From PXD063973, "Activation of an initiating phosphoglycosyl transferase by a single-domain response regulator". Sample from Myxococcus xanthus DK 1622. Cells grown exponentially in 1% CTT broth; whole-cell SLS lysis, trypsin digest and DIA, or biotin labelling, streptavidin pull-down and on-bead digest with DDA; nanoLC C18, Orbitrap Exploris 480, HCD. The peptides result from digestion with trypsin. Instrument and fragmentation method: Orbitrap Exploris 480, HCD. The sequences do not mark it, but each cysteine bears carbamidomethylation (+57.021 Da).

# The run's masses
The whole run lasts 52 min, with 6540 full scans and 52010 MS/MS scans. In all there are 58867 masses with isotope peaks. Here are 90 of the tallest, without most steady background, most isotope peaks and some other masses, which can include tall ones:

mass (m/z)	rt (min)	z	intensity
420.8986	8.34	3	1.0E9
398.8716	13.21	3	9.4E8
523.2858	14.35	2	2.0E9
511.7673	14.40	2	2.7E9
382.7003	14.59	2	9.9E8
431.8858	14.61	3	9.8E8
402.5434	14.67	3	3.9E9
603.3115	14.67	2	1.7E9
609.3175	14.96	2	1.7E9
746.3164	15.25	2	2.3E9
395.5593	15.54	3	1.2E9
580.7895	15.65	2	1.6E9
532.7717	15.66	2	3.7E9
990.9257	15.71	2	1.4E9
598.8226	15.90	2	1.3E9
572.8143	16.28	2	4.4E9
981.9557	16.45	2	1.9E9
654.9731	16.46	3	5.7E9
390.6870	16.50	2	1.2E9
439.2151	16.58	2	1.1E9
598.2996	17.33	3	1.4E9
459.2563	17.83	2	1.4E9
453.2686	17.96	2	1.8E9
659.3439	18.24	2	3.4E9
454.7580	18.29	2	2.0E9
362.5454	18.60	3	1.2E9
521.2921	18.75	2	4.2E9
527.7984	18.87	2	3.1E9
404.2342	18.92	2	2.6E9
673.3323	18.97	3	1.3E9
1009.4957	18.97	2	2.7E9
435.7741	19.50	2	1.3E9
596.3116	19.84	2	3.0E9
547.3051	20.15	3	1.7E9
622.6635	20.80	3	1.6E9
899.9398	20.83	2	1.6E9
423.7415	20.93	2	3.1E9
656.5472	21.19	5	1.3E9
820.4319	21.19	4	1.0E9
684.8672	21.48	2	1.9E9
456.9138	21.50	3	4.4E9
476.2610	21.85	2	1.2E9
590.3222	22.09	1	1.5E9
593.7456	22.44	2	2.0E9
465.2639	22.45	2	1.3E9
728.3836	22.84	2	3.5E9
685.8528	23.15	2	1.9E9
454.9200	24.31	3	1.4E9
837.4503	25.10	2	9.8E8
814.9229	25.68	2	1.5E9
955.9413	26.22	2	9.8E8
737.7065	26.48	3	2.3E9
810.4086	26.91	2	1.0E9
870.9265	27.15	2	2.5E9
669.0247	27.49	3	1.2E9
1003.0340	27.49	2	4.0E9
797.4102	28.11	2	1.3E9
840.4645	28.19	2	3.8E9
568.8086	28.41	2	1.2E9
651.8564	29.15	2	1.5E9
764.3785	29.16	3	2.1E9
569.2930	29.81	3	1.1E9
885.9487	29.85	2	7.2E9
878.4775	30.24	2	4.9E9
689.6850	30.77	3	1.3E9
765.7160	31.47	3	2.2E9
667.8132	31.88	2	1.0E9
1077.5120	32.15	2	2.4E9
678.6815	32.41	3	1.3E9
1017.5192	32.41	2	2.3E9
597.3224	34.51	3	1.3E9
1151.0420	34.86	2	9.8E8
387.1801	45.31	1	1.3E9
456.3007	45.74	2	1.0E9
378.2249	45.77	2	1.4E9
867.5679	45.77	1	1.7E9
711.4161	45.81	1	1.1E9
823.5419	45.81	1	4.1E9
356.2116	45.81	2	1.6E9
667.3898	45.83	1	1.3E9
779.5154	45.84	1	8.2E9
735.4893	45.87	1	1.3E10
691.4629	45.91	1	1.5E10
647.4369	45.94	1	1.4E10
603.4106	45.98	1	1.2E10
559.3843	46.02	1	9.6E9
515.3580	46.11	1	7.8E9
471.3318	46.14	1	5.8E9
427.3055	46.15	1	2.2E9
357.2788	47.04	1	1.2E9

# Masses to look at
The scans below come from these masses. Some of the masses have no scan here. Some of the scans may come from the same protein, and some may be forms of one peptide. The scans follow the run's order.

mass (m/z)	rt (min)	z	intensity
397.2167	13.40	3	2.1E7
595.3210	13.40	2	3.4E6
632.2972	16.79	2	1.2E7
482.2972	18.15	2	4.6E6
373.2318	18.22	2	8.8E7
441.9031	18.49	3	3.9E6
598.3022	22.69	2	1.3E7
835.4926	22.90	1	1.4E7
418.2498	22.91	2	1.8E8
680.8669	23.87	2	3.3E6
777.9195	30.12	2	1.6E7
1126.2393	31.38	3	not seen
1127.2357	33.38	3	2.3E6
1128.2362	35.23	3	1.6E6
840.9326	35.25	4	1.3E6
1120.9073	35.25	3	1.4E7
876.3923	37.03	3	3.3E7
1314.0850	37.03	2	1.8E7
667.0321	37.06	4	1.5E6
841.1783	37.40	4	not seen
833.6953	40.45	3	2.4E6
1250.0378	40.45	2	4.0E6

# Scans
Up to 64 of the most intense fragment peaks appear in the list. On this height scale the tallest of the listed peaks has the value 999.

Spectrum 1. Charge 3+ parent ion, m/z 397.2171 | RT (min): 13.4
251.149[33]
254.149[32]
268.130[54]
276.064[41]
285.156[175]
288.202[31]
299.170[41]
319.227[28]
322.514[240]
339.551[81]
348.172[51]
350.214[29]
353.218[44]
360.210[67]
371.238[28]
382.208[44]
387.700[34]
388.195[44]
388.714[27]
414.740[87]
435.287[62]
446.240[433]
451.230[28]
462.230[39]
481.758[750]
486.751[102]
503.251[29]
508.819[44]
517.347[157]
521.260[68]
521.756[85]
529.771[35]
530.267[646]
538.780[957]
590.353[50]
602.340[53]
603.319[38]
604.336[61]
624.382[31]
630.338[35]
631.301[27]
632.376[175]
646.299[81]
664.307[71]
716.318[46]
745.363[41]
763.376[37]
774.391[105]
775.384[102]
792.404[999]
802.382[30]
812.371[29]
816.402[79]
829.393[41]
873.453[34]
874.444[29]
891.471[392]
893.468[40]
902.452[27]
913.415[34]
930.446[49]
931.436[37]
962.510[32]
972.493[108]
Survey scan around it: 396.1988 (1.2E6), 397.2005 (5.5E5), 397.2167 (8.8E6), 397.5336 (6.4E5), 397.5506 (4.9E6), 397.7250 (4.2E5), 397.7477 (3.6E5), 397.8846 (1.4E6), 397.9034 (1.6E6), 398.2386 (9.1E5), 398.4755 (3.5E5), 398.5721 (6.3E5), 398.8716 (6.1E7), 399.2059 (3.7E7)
Fragment ions:
m/z 517.347: y4
m/z 632.376: y5 +D
m/z 792.404: y6 +C
m/z 891.471: y7 +V
m/z 446.240: y7 2+
m/z 962.510: y8 +A
m/z 481.758: y8 2+
m/z 538.780: y9 2+ +N
m/z 299.170: b3 +INA
m/z 829.393: b7
m/z 774.391: y6-H2O
m/z 775.384: y6-NH3
m/z 387.700: y6-H2O 2+
m/z 388.195: y6-NH3 2+
m/z 874.444: y7-NH3
m/z 529.771: y9-H2O 2+
m/z 530.267: y9-NH3 2+
m/z 812.371: b7-NH3
m/z 276.064: int CD
m/z 285.156: int NAV
m/z 371.238: int RLT
Call: INAVCDRLTK (0.99)
Source protein: Gliding motility protein MglB (mglB, Q1DB03)

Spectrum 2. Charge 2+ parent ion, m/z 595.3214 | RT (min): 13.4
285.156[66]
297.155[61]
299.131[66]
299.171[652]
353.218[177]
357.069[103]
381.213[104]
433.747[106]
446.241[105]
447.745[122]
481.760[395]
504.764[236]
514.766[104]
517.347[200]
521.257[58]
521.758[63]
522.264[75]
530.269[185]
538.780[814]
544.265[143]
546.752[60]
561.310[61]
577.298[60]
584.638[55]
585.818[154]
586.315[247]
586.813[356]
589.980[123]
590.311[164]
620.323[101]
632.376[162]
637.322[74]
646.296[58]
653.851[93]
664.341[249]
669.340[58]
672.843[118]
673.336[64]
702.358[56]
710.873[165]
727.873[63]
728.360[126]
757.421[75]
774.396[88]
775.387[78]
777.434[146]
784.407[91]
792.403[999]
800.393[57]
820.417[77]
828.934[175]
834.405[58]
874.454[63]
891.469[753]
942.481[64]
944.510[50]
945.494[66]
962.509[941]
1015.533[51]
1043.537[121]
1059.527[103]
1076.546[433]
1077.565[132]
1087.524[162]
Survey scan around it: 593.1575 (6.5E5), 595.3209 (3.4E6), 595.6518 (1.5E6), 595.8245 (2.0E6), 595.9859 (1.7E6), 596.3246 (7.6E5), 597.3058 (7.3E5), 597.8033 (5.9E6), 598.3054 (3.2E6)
Same neutral mass as scan 1, at another charge and at about the same time. Recurring here: scan 1's y4, y5, y6, y7, y7 2+, y8, y8 2+ and y9 2+.
Fragment ions:
m/z 517.347: y4
m/z 632.376: y5 +D
m/z 792.403: y6 +C
m/z 891.469: y7 +V
m/z 446.241: y7 2+
m/z 962.509: y8 +A
m/z 481.760: y8 2+
m/z 1076.546: y9 +N
m/z 538.780: y9 2+
m/z 299.171: b3 +INA
m/z 942.481: b8
m/z 1043.537: b9 +T
m/z 522.264: b9 2+
m/z 774.396: y6-H2O
m/z 775.387: y6-NH3
m/z 874.454: y7-NH3
m/z 944.510: y8-H2O
m/z 945.494: y8-NH3
m/z 1059.527: y9-NH3
m/z 530.269: y9-NH3 2+
m/z 381.213: b4-NH3
m/z 1015.533: a9
m/z 586.315: parent-H2O 2+
m/z 586.813: parent-NH3 2+
m/z 285.156: int NAV
Call: INAVCDRLTK (0.99)
Source protein: Gliding motility protein MglB (mglB, Q1DB03)

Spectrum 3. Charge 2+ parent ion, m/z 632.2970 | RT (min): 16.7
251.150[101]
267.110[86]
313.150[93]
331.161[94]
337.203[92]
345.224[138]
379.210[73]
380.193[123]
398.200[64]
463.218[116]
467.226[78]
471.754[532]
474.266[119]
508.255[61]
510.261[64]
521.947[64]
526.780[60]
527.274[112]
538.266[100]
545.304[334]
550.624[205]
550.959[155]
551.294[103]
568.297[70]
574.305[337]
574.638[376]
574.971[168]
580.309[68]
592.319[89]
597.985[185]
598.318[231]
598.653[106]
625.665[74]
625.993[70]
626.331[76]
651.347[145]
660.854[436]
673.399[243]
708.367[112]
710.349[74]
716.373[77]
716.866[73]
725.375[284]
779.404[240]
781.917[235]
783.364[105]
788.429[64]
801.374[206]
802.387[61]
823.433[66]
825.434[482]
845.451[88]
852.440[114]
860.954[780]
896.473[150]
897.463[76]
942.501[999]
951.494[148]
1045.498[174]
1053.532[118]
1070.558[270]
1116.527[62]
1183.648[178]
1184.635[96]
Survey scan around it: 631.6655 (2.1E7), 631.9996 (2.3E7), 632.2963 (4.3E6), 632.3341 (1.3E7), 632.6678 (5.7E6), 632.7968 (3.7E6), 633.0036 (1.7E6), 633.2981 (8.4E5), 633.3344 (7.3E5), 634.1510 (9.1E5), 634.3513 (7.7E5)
Fragment ions:
m/z 463.218: y4
m/z 801.374: b9
m/z 1045.498: b11 +PF
m/z 1116.527: b12 +A
m/z 783.364: b9-H2O
Call: KTDSPGAGSPFAE (0.65)
Source protein: Gliding motility protein MglB (mglB, Q1DB03), if the peptide is right

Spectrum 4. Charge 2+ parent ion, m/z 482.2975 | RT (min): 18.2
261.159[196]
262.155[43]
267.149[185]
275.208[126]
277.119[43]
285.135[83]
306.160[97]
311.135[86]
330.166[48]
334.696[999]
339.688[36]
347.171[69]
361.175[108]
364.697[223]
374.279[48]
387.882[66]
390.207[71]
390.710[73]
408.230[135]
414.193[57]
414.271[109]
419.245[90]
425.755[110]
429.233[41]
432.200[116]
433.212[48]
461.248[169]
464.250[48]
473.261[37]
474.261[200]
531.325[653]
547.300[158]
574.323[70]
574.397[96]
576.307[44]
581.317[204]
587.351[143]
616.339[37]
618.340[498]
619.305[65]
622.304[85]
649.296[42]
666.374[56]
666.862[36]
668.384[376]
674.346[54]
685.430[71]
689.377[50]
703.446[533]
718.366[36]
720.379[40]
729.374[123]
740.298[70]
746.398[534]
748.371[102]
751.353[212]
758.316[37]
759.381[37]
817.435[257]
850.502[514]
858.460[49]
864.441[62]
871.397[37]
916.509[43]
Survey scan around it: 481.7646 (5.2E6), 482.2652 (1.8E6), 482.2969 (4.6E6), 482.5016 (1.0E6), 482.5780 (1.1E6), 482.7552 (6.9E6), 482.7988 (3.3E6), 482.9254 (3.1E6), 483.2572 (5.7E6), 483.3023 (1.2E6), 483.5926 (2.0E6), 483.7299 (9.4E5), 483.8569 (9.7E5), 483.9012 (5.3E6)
Fragment ions:
m/z 275.208: y2 +KK
m/z 374.279: y3 +V
m/z 574.397: y5 +SL
m/z 703.446: y6 +E
m/z 850.502: y7 +F
m/z 425.755: y7 2+
m/z 261.159: b2 +IF
m/z 390.207: b3 +E
m/z 689.377: b6 +SLV
m/z 685.430: y6-H2O
Call: IFESLVKK (0.99)
Source protein: Gliding motility protein MglB (mglB, Q1DB03)

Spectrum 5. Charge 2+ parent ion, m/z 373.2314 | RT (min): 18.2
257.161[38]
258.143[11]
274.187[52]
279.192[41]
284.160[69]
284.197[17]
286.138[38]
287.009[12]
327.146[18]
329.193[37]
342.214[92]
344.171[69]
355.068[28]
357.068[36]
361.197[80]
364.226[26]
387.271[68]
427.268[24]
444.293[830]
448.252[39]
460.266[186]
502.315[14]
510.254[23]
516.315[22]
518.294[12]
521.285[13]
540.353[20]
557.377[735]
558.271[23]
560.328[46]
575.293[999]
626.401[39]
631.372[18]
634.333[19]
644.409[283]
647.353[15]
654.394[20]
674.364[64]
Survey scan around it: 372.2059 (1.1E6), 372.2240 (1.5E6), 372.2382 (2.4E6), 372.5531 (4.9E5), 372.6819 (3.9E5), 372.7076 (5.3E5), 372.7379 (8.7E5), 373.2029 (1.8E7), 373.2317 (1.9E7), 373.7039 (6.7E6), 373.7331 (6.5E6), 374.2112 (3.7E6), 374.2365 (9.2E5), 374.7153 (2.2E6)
Fragment ions:
m/z 274.187: y2 +VR
m/z 387.271: y3 +L
m/z 444.293: y4 +G
m/z 557.377: y5 +L
m/z 279.192: y5 2+
m/z 644.409: y6 +S
m/z 257.161: y2-NH3
m/z 427.268: y4-NH3
m/z 540.353: y5-NH3
m/z 626.401: y6-H2O
m/z 284.160: b3-H2O
m/z 364.226: parent-H2O 2+
m/z 258.143: int SLG
m/z 284.197: int LGL
Call: TSLGLVR (0.99)
Source protein: Gliding motility protein MglB (mglB, Q1DB03)

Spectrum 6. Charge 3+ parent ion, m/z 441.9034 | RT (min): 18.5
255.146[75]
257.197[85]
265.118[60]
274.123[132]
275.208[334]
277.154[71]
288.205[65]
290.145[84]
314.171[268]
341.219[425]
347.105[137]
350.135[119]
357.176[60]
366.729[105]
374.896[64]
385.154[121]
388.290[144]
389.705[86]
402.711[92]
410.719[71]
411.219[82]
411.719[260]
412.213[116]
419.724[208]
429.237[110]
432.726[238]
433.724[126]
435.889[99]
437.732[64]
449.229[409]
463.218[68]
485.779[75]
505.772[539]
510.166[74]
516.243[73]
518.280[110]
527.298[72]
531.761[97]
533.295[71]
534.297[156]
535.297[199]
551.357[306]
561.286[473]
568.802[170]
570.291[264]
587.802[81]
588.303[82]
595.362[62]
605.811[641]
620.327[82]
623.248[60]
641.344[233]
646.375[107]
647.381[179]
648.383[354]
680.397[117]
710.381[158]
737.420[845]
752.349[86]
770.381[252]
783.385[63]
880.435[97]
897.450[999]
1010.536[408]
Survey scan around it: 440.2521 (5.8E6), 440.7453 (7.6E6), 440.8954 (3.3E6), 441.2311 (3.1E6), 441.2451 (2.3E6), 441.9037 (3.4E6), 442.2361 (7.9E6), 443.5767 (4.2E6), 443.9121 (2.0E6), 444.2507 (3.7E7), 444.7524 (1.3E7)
Fragment ions:
m/z 275.208: y2 +KK
m/z 388.290: y3 +L
m/z 551.357: y4 +Y
m/z 680.397: y5 +E
m/z 737.420: y6 +G
m/z 897.450: y7 +C
m/z 449.229: y7 2+
m/z 1010.536: y8 +L
m/z 505.772: y8 2+
m/z 570.291: y9 2+ +E
m/z 605.811: y10 2+ +A
m/z 314.171: b3 +LAE
m/z 257.197: y2-H2O
m/z 561.286: y9-H2O 2+
m/z 274.123: int LC
m/z 277.154: int YL
m/z 347.105: int CGE
m/z 350.135: int GEY
m/z 463.218: int GEYL
m/z 510.166: int CGEY
m/z 534.297: int EYLK
Call: LAELCGEYLKK (0.99)
Source protein: Single-stranded DNA-binding protein (ssb, Q1DDE2)

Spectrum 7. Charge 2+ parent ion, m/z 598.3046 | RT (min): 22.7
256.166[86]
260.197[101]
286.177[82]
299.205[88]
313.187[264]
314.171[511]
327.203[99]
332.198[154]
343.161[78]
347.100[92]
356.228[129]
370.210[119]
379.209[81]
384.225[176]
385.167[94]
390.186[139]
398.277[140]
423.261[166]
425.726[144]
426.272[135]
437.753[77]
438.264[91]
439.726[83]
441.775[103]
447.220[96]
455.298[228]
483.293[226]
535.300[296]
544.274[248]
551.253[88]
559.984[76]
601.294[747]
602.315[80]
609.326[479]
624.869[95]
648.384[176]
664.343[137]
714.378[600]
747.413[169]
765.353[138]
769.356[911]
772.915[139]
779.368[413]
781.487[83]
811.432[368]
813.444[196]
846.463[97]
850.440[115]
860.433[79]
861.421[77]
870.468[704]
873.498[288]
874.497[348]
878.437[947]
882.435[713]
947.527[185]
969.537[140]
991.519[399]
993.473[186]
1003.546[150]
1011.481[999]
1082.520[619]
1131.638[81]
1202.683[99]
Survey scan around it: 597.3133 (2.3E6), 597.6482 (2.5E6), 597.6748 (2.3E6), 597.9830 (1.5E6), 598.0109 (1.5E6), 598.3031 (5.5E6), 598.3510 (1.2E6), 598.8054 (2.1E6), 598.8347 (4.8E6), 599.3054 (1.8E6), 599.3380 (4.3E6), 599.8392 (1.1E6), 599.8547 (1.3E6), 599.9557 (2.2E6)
Against scan 6, this peptide measures about 128.09 Da lighter. The peaks in common include that scan's b3. Moved by the same mass: scan 6's y3 to 260.197 (y2 here), y4 to 423.261 (y3 here), y6 to 609.326 (y5 here), y7 to 769.356 (y6 here), y8 to 882.435 (y7 here).
Fragment ions:
m/z 260.197: y2 +LK
m/z 423.261: y3 +Y
m/z 609.326: y5 +GE
m/z 769.356: y6 +C
m/z 882.435: y7 +L
m/z 1011.481: y8 +E
m/z 1082.520: y9 +A
m/z 314.171: b3 +LAE
m/z 993.473: y8-H2O
m/z 286.177: a3
m/z 347.100: int CGE
Call: LAELCGEYLK (0.99)
Source protein: Single-stranded DNA-binding protein (ssb, Q1DDE2)
Looks chimeric with: VM[+15.9949]NEVAKEPQLGVFGR [z=3] - y3 379.209, y5 535.300, y6 648.384, y8 873.498

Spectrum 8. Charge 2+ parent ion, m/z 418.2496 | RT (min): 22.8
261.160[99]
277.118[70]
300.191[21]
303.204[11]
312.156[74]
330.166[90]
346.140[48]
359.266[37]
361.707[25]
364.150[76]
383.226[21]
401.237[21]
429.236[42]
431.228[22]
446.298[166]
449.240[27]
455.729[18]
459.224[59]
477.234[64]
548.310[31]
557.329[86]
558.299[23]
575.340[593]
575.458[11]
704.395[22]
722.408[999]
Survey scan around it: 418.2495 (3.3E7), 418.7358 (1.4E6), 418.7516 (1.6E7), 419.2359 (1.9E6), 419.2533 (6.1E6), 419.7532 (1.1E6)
Against scan 4, this peptide measures about 128.10 Da lighter. The peaks in common include scan 4's b2. Moved by the same mass, divided by the ion's charge: that scan's y5 to 446.298 (y4 here), y6 to 575.340 (y5 here), y7 to 722.408 (y6 here), y7 2+ to 361.707 (y6 2+ here).
Fragment ions:
m/z 359.266: y3 +LVK
m/z 446.298: y4 +S
m/z 575.340: y5 +E
m/z 722.408: y6 +F
m/z 361.707: y6 2+
m/z 261.160: b2 +IF
m/z 477.234: b4 +ES
m/z 557.329: y5-H2O
m/z 704.395: y6-H2O
m/z 459.224: b4-H2O
m/z 449.240: a4
m/z 277.118: int FE
m/z 300.191: int SLV
m/z 312.156: int ESL-H2O
m/z 330.166: int ESL
m/z 346.140: int FES-H2O
m/z 364.150: int FES
m/z 429.236: int ESLV
Call: IFESLVK (0.98)
Source protein: Gliding motility protein MglB (mglB, Q1DB03)

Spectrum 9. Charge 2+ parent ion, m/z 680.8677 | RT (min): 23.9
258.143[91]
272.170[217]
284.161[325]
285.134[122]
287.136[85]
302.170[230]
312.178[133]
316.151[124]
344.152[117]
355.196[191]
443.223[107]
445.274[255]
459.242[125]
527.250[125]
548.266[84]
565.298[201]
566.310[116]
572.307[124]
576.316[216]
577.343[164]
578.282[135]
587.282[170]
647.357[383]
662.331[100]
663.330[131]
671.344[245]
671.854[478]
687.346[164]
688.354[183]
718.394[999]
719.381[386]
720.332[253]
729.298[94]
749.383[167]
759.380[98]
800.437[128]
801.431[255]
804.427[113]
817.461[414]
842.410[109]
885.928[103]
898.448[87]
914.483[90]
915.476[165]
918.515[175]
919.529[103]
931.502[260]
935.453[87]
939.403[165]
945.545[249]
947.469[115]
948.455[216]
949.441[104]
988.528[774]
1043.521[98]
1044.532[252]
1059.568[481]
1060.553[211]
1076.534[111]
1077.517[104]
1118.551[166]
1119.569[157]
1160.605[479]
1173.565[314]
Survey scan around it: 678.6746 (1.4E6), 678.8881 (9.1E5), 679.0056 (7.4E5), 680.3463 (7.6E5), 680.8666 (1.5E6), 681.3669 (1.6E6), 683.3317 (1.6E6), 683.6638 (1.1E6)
Fragment ions:
m/z 445.274: y5
m/z 576.316: y6 +M
m/z 647.357: y7 +A
m/z 718.394: y8 +A
m/z 817.461: y9 +V
m/z 931.502: y10 +N
m/z 988.528: y11 +G
m/z 1059.568: y12 +A
m/z 1160.605: y13 +T
m/z 302.170: b3 +SLT
m/z 800.437: y9-NH3
m/z 914.483: y10-NH3
m/z 284.161: b3-H2O
m/z 355.196: b4-H2O
m/z 527.250: b6-NH3
m/z 898.448: b10-H2O
m/z 671.854: parent-H2O 2+
Call: SLTAGNVAAMGGLAK (0.99)
Source protein: Gliding motility protein MglB (mglB, Q1DB03)

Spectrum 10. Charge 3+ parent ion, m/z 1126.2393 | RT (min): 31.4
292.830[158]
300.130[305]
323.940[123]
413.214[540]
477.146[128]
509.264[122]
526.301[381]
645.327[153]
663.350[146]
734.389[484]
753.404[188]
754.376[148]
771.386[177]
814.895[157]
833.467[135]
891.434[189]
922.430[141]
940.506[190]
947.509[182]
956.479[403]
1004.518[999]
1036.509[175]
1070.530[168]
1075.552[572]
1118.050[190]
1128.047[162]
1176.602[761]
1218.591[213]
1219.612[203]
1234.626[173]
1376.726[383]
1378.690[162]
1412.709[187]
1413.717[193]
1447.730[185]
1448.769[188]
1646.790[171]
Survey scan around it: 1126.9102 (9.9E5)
Fragment ions:
m/z 663.350: y7
m/z 734.389: y8 +A
m/z 833.467: y9 +V
m/z 947.509: y10 +N
m/z 1004.518: y11 +G
m/z 1075.552: y12 +A
m/z 1176.602: y13 +T
m/z 1376.726: y15 +SL
m/z 1447.730: y16 +A
m/z 300.130: b3 +NGQ
m/z 413.214: b4 +L
m/z 526.301: b5 +I
m/z 771.386: b8 +SSA
m/z 956.479: b10 +GQ
m/z 1412.709: b14
m/z 509.264: b5-NH3
m/z 754.376: b8-NH3
m/z 1413.717: b14 13C
Call: NGQLISSAGQTQNIDTTSLASLTAGNVAAM[+15.9949]GGLAK (0.90)
Source protein: Gliding motility protein MglB (mglB, Q1DB03)

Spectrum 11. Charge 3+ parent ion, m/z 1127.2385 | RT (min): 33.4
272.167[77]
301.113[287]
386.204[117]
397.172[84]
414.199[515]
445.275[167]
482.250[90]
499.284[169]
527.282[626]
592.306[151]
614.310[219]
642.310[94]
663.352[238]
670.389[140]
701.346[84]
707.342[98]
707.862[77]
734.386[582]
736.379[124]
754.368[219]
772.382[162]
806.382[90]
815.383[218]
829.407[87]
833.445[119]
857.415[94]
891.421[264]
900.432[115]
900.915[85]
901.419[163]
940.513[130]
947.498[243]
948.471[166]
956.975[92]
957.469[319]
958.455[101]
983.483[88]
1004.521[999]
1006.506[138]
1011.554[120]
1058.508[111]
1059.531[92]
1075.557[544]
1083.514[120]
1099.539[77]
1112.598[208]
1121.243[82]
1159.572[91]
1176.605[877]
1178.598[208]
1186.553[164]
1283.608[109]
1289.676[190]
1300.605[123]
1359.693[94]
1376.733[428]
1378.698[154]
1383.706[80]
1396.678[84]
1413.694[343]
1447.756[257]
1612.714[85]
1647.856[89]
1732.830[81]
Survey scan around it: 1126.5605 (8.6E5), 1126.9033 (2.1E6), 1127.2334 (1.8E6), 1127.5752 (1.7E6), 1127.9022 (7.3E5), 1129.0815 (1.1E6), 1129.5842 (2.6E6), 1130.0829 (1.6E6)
Fragment ions:
m/z 445.275: y5
m/z 592.306: y6 +M[+15.9949]
m/z 663.352: y7 +A
m/z 734.386: y8 +A
m/z 833.445: y9 +V
m/z 947.498: y10 +N
m/z 1004.521: y11 +G
m/z 1075.557: y12 +A
m/z 1176.605: y13 +T
m/z 1289.676: y14 +L
m/z 1376.733: y15 +S
m/z 1447.756: y16 +A
m/z 1647.856: y18 +SL
m/z 301.113: b3 +N[+0.9840]GQ
m/z 414.199: b4 +L
m/z 527.282: b5 +I
m/z 614.310: b6 +S
m/z 701.346: b7 +S
m/z 772.382: b8 +A
m/z 829.407: b9 +G
m/z 957.469: b10 +Q
m/z 1058.508: b11 +T
m/z 1186.553: b12 +Q
m/z 1300.605: b13 +N
m/z 1413.694: b14 +I
m/z 670.389: y8-CH4SO
m/z 1011.554: y12-CH4SO
m/z 1112.598: y13-CH4SO
m/z 1159.572: y13-NH3
m/z 1359.693: y15-NH3
m/z 397.172: b4-NH3
m/z 754.368: b8-H2O
m/z 1283.608: b13-NH3
m/z 1396.678: b14-NH3
m/z 1612.714: b16-NH3
m/z 386.204: a4
m/z 499.284: a5
Call: N[+0.9840]GQLISSAGQTQNIDTTSLASLTAGNVAAM[+15.9949]GGLAK at M+2 (0.85)
Source protein: Gliding motility protein MglB (mglB, Q1DB03)

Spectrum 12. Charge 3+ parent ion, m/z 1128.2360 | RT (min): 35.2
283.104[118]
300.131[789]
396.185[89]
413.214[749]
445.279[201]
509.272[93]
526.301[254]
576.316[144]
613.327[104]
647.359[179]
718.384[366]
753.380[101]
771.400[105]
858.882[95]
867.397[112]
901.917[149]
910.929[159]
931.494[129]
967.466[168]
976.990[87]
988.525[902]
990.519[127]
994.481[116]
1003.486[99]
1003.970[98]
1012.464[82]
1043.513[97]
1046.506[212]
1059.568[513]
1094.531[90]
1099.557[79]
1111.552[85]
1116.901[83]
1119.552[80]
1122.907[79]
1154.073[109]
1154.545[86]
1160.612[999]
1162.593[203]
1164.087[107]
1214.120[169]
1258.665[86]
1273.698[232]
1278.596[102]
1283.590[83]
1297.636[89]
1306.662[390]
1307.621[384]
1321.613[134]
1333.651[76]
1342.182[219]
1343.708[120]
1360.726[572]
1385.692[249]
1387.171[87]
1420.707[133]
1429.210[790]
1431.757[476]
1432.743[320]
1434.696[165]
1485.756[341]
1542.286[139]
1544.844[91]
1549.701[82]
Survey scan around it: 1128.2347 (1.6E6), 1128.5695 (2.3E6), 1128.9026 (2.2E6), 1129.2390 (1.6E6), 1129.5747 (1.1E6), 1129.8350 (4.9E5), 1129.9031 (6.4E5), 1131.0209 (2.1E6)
Fragment ions: none
Call: unknown

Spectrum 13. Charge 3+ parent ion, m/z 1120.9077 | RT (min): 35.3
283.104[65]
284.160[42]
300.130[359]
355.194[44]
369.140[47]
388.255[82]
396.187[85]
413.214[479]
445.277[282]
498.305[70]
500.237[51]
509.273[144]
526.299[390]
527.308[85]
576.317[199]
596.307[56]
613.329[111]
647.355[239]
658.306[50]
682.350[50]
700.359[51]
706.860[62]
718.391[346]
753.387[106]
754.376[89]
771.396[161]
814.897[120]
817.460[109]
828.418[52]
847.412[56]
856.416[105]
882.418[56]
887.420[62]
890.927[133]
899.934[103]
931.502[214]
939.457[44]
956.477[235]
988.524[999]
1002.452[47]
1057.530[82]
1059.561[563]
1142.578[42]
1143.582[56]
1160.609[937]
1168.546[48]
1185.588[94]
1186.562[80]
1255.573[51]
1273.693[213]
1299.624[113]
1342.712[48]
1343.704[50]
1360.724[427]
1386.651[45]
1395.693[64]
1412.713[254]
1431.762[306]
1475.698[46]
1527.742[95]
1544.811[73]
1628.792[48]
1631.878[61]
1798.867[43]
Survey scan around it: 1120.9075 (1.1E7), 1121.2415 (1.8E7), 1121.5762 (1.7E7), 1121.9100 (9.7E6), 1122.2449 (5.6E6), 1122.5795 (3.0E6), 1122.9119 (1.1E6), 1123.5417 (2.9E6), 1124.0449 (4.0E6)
Compared with scan 10, the neutral mass is about 15.99 Da lighter. Recurring here: scan 10's b3, b4, b5, b8, b10 and b14. Moved by the same mass: that scan's y7 to 647.355, y8 to 718.391, y9 to 817.460, y10 to 931.502, y11 to 988.524.
Fragment ions:
m/z 388.255: y4
m/z 445.277: y5 +G
m/z 576.317: y6 +M
m/z 647.355: y7 +A
m/z 718.391: y8 +A
m/z 817.460: y9 +V
m/z 931.502: y10 +N
m/z 988.524: y11 +G
m/z 1059.561: y12 +A
m/z 1160.609: y13 +T
m/z 1273.693: y14 +L
m/z 1360.724: y15 +S
m/z 1431.762: y16 +A
m/z 1631.878: y18 +SL
m/z 300.130: b3 +NGQ
m/z 413.214: b4 +L
m/z 526.299: b5 +I
m/z 613.329: b6 +S
m/z 700.359: b7 +S
m/z 771.396: b8 +A
m/z 828.418: b9 +G
m/z 956.477: b10 +Q
m/z 1057.530: b11 +T
m/z 1185.588: b12 +Q
m/z 1299.624: b13 +N
m/z 1412.713: b14 +I
m/z 1527.742: b15 +D
m/z 1628.792: b16 +T
m/z 1143.582: y13-NH3
m/z 1342.712: y15-H2O
m/z 1343.704: y15-NH3
m/z 283.104: b3-NH3
m/z 396.187: b4-NH3
m/z 509.273: b5-NH3
m/z 596.307: b6-NH3
m/z 682.350: b7-H2O
m/z 753.387: b8-H2O
m/z 754.376: b8-NH3
m/z 939.457: b10-NH3
m/z 1395.693: b14-NH3
m/z 1798.867: b18-H2O
m/z 498.305: a5
Call: NGQLISSAGQTQNIDTTSLASLTAGNVAAMGGLAK (0.99)
Source protein: Gliding motility protein MglB (mglB, Q1DB03)

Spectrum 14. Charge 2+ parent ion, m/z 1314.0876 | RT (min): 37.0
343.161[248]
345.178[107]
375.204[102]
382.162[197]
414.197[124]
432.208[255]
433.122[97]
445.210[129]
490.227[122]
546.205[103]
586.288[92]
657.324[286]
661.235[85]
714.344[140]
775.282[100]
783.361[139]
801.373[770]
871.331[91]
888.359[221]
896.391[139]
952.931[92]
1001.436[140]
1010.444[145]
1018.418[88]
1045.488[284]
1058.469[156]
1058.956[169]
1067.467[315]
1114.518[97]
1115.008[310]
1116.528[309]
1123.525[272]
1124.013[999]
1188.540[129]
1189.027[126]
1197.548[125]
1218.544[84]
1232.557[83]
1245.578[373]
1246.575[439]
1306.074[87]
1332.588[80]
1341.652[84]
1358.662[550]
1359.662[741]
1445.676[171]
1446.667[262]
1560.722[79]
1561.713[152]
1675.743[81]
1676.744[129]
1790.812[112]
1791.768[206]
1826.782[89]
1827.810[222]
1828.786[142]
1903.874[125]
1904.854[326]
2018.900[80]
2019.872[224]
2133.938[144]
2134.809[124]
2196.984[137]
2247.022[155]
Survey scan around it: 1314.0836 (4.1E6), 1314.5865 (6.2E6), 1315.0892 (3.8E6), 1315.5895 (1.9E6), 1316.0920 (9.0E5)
Fragment ions:
m/z 382.162: y3 +FSE
m/z 1067.467: y9
m/z 1826.782: y16
m/z 345.178: b3 +KTD
m/z 432.208: b4 +S
m/z 586.288: b6 +PG
m/z 657.324: b7 +A
m/z 714.344: b8 +G
m/z 801.373: b9 +S
m/z 1045.488: b11 +PF
m/z 1116.528: b12 +A
m/z 1245.578: b13 +E
m/z 1358.662: b14 +I
m/z 1445.676: b15 +S
m/z 1560.722: b16 +D
m/z 1675.743: b17 +D
m/z 1903.874: b19 +DI
m/z 2018.900: b20 +D
m/z 1123.525: b22 2+ +NL
m/z 414.197: b4-H2O
m/z 783.361: b9-H2O
m/z 1341.652: b14-NH3
m/z 1001.436: b20-NH3 2+
m/z 1058.469: b21-NH3 2+
m/z 1114.518: b22-H2O 2+
m/z 1115.008: b22-NH3 2+
m/z 1188.540: b23-NH3 2+
m/z 343.161: int IDN
m/z 375.204: int NLF
m/z 433.122: int SDDD
m/z 445.210: int PFAE
m/z 1246.575: b13 13C
m/z 1359.662: b14 13C
m/z 1676.744: b17 13C
Call: KTDSPGAGSPFAEISDDDIDNLFSE (0.99)
Source protein: Gliding motility protein MglB (mglB, Q1DB03)

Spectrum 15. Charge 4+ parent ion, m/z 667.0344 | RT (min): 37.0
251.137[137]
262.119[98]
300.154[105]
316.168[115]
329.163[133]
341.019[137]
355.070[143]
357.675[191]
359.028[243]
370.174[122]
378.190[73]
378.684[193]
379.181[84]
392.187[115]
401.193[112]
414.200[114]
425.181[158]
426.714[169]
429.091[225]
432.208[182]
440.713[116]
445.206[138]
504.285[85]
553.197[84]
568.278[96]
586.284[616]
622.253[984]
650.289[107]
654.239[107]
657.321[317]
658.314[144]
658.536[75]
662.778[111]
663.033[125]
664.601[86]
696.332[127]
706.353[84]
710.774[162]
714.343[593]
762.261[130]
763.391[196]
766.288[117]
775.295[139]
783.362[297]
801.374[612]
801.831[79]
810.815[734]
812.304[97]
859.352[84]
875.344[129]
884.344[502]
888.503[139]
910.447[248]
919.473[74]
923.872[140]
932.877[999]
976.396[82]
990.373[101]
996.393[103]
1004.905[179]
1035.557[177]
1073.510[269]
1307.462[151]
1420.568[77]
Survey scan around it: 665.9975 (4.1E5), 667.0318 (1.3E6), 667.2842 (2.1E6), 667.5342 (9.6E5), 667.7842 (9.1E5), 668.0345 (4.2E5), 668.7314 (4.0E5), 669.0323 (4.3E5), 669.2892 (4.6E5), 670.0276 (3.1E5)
Fragment ions:
m/z 762.261: y6
m/z 875.344: y7 +I
m/z 990.373: y8 +D
m/z 1307.462: y11 +SDD
m/z 432.208: b4
m/z 586.284: b6 +PG
m/z 657.321: b7 +A
m/z 329.163: b7 2+
m/z 714.343: b8 +G
m/z 357.675: b8 2+
m/z 801.374: b9 +S
m/z 401.193: b9 2+
m/z 414.200: b4-H2O
m/z 568.278: b6-H2O
m/z 696.332: b8-H2O
m/z 783.362: b9-H2O
m/z 392.187: b9-H2O 2+
m/z 440.713: b10-H2O 2+
m/z 662.778: parent-NH3 4+
m/z 316.168: int PFA
m/z 370.174: int PGAGS
m/z 445.206: int PFAE
m/z 663.033: parent-NH3 4+ 13C
Call: KTDSPGAGSPFAEISDDDIDNLFSE, carrying a calcium ion in place of two protons (+37.947 Da) at an undetermined site (0.40)
Source protein: Gliding motility protein MglB (mglB, Q1DB03), if the peptide is right

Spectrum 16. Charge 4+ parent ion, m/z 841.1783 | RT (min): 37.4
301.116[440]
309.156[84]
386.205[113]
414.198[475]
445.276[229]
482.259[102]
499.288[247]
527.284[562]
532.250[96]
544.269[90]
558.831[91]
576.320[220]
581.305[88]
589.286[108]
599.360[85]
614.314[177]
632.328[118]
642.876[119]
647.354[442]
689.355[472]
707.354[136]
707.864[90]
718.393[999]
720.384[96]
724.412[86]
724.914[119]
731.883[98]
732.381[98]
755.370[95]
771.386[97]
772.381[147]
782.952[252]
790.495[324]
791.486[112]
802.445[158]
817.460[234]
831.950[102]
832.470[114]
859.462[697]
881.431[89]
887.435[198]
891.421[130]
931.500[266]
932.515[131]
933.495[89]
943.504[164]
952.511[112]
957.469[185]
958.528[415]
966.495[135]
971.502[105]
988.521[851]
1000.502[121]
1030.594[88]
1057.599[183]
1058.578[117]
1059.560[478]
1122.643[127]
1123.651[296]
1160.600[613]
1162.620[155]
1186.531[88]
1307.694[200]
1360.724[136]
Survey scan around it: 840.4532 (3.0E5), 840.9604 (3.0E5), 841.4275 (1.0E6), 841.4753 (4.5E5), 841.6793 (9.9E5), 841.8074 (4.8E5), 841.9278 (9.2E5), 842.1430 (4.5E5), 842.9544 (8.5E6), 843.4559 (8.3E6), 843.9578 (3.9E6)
Compared with scan 13, this peptide measures about 0.98 Da heavier. Recurring here: that scan's y7, y8, y9, y10, y11, y12, y13 and y15. Shifted by that mass: that scan's b3 to 301.116, b4 to 414.198, b5 to 527.284, b6 to 614.314, b8 to 772.381.
Fragment ions:
m/z 445.276: y5
m/z 576.320: y6 +M
m/z 647.354: y7 +A
m/z 718.393: y8 +A
m/z 817.460: y9 +V
m/z 931.500: y10 +N
m/z 988.521: y11 +G
m/z 1059.560: y12 +A
m/z 1160.600: y13 +T
m/z 1360.724: y15 +SL
m/z 301.116: b3 +N[+0.9840]GQ
m/z 414.198: b4 +L
m/z 527.284: b5 +I
m/z 614.314: b6 +S
m/z 772.381: b8 +SA
m/z 957.469: b10 +GQ
m/z 971.502: y11-NH3
m/z 707.864: y16-NH3 2+
m/z 966.495: y21-NH3 2+
m/z 386.205: a4
m/z 499.288: a5
Call: N[+0.9840]GQLISSAGQTQNIDTTSLASLTAGNVAAMGGLAK (0.85)
Source protein: Gliding motility protein MglB (mglB, Q1DB03)

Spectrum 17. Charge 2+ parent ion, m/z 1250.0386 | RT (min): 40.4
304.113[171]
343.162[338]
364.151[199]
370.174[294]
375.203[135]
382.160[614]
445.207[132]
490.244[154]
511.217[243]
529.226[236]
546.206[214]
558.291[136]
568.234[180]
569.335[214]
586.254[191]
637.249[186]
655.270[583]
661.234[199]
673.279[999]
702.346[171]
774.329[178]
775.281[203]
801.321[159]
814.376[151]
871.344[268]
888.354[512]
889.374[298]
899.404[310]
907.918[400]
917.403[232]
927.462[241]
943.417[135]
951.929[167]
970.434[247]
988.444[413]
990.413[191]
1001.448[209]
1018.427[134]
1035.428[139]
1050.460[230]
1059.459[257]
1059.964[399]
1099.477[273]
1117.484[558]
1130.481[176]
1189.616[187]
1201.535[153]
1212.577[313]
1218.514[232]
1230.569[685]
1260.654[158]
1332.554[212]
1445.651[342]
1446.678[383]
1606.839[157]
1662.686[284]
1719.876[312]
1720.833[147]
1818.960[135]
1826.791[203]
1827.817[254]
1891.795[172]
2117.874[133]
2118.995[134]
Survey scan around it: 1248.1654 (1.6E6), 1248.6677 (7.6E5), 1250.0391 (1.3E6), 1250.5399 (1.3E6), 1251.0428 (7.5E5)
Against scan 14, this peptide measures about 128.10 Da lighter. Shared peaks include scan 14's y3 and y16. Moved by the same mass: scan 14's b4 to 304.113 (b3 here), b7 to 529.226 (b6 here), b8 to 586.254 (b7 here), b9 to 673.279 (b8 here), b11 to 917.403 (b10 here).
Fragment ions:
m/z 382.160: y3 +FSE
m/z 1826.791: y16
m/z 304.113: b3 +TDS
m/z 529.226: b6 +PGA
m/z 586.254: b7 +G
m/z 673.279: b8 +S
m/z 917.403: b10 +PF
m/z 988.444: b11 +A
m/z 1117.484: b12 +E
m/z 1230.569: b13 +I
m/z 1662.686: b17
m/z 2117.874: b21
m/z 364.151: y3-H2O
m/z 511.217: b6-H2O
m/z 568.234: b7-H2O
m/z 655.270: b8-H2O
m/z 899.404: b10-H2O
m/z 970.434: b11-H2O
m/z 1099.477: b12-H2O
m/z 1212.577: b13-H2O
m/z 343.162: int IDN
m/z 370.174: int PGAGS
m/z 375.203: int NLF
m/z 445.207: int PFAE
m/z 558.291: int PFAEI
Call: TDSPGAGSPFAEISDDDIDNLFSE (0.90)
Source protein: Gliding motility protein MglB (mglB, Q1DB03)
Looks chimeric with: VLDGAILVLCSVAGVQSQSITVDR [z=2] - b6 569.335, y11 1189.616, y12 1260.654, y16 1719.876

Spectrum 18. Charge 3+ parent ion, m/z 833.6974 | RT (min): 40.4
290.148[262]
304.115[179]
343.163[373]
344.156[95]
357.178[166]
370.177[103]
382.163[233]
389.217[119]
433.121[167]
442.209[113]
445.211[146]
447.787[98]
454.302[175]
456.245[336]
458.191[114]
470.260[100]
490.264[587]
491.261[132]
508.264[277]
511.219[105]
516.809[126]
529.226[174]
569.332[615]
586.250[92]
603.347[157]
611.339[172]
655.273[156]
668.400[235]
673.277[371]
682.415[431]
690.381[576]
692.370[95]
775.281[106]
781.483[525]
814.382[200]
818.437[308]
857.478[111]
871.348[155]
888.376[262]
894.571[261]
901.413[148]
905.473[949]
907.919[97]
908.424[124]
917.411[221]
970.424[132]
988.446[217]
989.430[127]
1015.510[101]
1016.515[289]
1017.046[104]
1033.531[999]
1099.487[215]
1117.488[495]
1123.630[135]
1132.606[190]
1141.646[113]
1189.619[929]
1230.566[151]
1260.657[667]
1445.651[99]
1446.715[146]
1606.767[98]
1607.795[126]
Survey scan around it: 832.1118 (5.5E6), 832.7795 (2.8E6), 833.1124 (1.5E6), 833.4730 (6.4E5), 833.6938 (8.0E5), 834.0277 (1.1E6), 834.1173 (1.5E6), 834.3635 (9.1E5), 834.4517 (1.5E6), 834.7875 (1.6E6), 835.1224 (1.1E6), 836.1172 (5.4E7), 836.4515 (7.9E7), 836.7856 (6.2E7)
The same neutral mass as scan 17, in a different charge state and at about the same time. Recurring here: scan 17's b6, b7, b8, b10, b11, b12, b13 and y3.
Fragment ions:
m/z 382.163: y3 +FSE
m/z 304.115: b3 +TDS
m/z 458.191: b5 +PG
m/z 529.226: b6 +A
m/z 586.250: b7 +G
m/z 673.277: b8 +S
m/z 917.411: b10 +PF
m/z 988.446: b11 +A
m/z 1117.488: b12 +E
m/z 1230.566: b13 +I
m/z 511.219: b6-H2O
m/z 655.273: b8-H2O
m/z 970.424: b11-H2O
m/z 1099.487: b12-H2O
Call: TDSPGAGSPFAEISDDDIDNLFSE (0.90)
Source protein: Gliding motility protein MglB (mglB, Q1DB03)
Looks chimeric with: VLDGAILVLCSVAGVQSQSITVDR [z=3] - y2 290.148, y3 389.217, b5 456.245, y4 490.264, b6 569.332, y5 603.347, b7 682.415, y6 690.381, b8 781.483, y7 818.437, b9 894.571, y8 905.473, y9 1033.531, y10 1132.606, y11 1189.619, y12 1260.657

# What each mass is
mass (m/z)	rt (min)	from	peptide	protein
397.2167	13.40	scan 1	INAVCDRLTK	mglB
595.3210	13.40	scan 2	INAVCDRLTK	mglB
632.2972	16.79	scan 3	KTDSPGAGSPFAE (uncertain)	mglB, if the peptide is right
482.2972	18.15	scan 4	IFESLVKK	mglB
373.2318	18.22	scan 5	TSLGLVR	mglB
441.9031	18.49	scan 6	LAELCGEYLKK	ssb
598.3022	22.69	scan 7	LAELCGEYLK	ssb
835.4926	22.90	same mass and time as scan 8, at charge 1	IFESLVK	mglB
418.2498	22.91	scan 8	IFESLVK	mglB
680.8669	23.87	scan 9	SLTAGNVAAMGGLAK	mglB
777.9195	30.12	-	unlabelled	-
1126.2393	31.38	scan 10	NGQLISSAGQTQNIDTTSLASLTAGNVAAM[+15.9949]GGLAK	mglB
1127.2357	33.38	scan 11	N[+0.9840]GQLISSAGQTQNIDTTSLASLTAGNVAAM[+15.9949]GGLAK at M+2	mglB
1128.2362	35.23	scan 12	unlabelled	-
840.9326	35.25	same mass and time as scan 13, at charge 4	NGQLISSAGQTQNIDTTSLASLTAGNVAAMGGLAK	mglB
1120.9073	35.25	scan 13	NGQLISSAGQTQNIDTTSLASLTAGNVAAMGGLAK	mglB
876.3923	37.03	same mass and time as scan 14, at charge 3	KTDSPGAGSPFAEISDDDIDNLFSE	mglB
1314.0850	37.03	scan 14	KTDSPGAGSPFAEISDDDIDNLFSE	mglB
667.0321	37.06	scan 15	KTDSPGAGSPFAEISDDDIDNLFSE, carrying a calcium ion in place of two protons (+37.947 Da) at an undetermined site (only a guess)	mglB, if the peptide is right
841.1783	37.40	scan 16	N[+0.9840]GQLISSAGQTQNIDTTSLASLTAGNVAAMGGLAK	mglB
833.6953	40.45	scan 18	TDSPGAGSPFAEISDDDIDNLFSE	mglB
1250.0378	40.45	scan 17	TDSPGAGSPFAEISDDDIDNLFSE	mglB

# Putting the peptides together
- Scans 1, 2, 4, 5, 8, 9, 10, 11, 13, 14, 16, 17 and 18: 8 peptides of Gliding motility protein MglB (mglB, Q1DB03). These scans cover residues 15-24, 37-71, 109-115 and 128-159 of its 159 residues. Scans 3 and 15 may belong here too.
- Scans 6 and 7: 2 peptides of Single-stranded DNA-binding protein (ssb, Q1DDE2). These scans cover residues 62-72 of its 165 residues.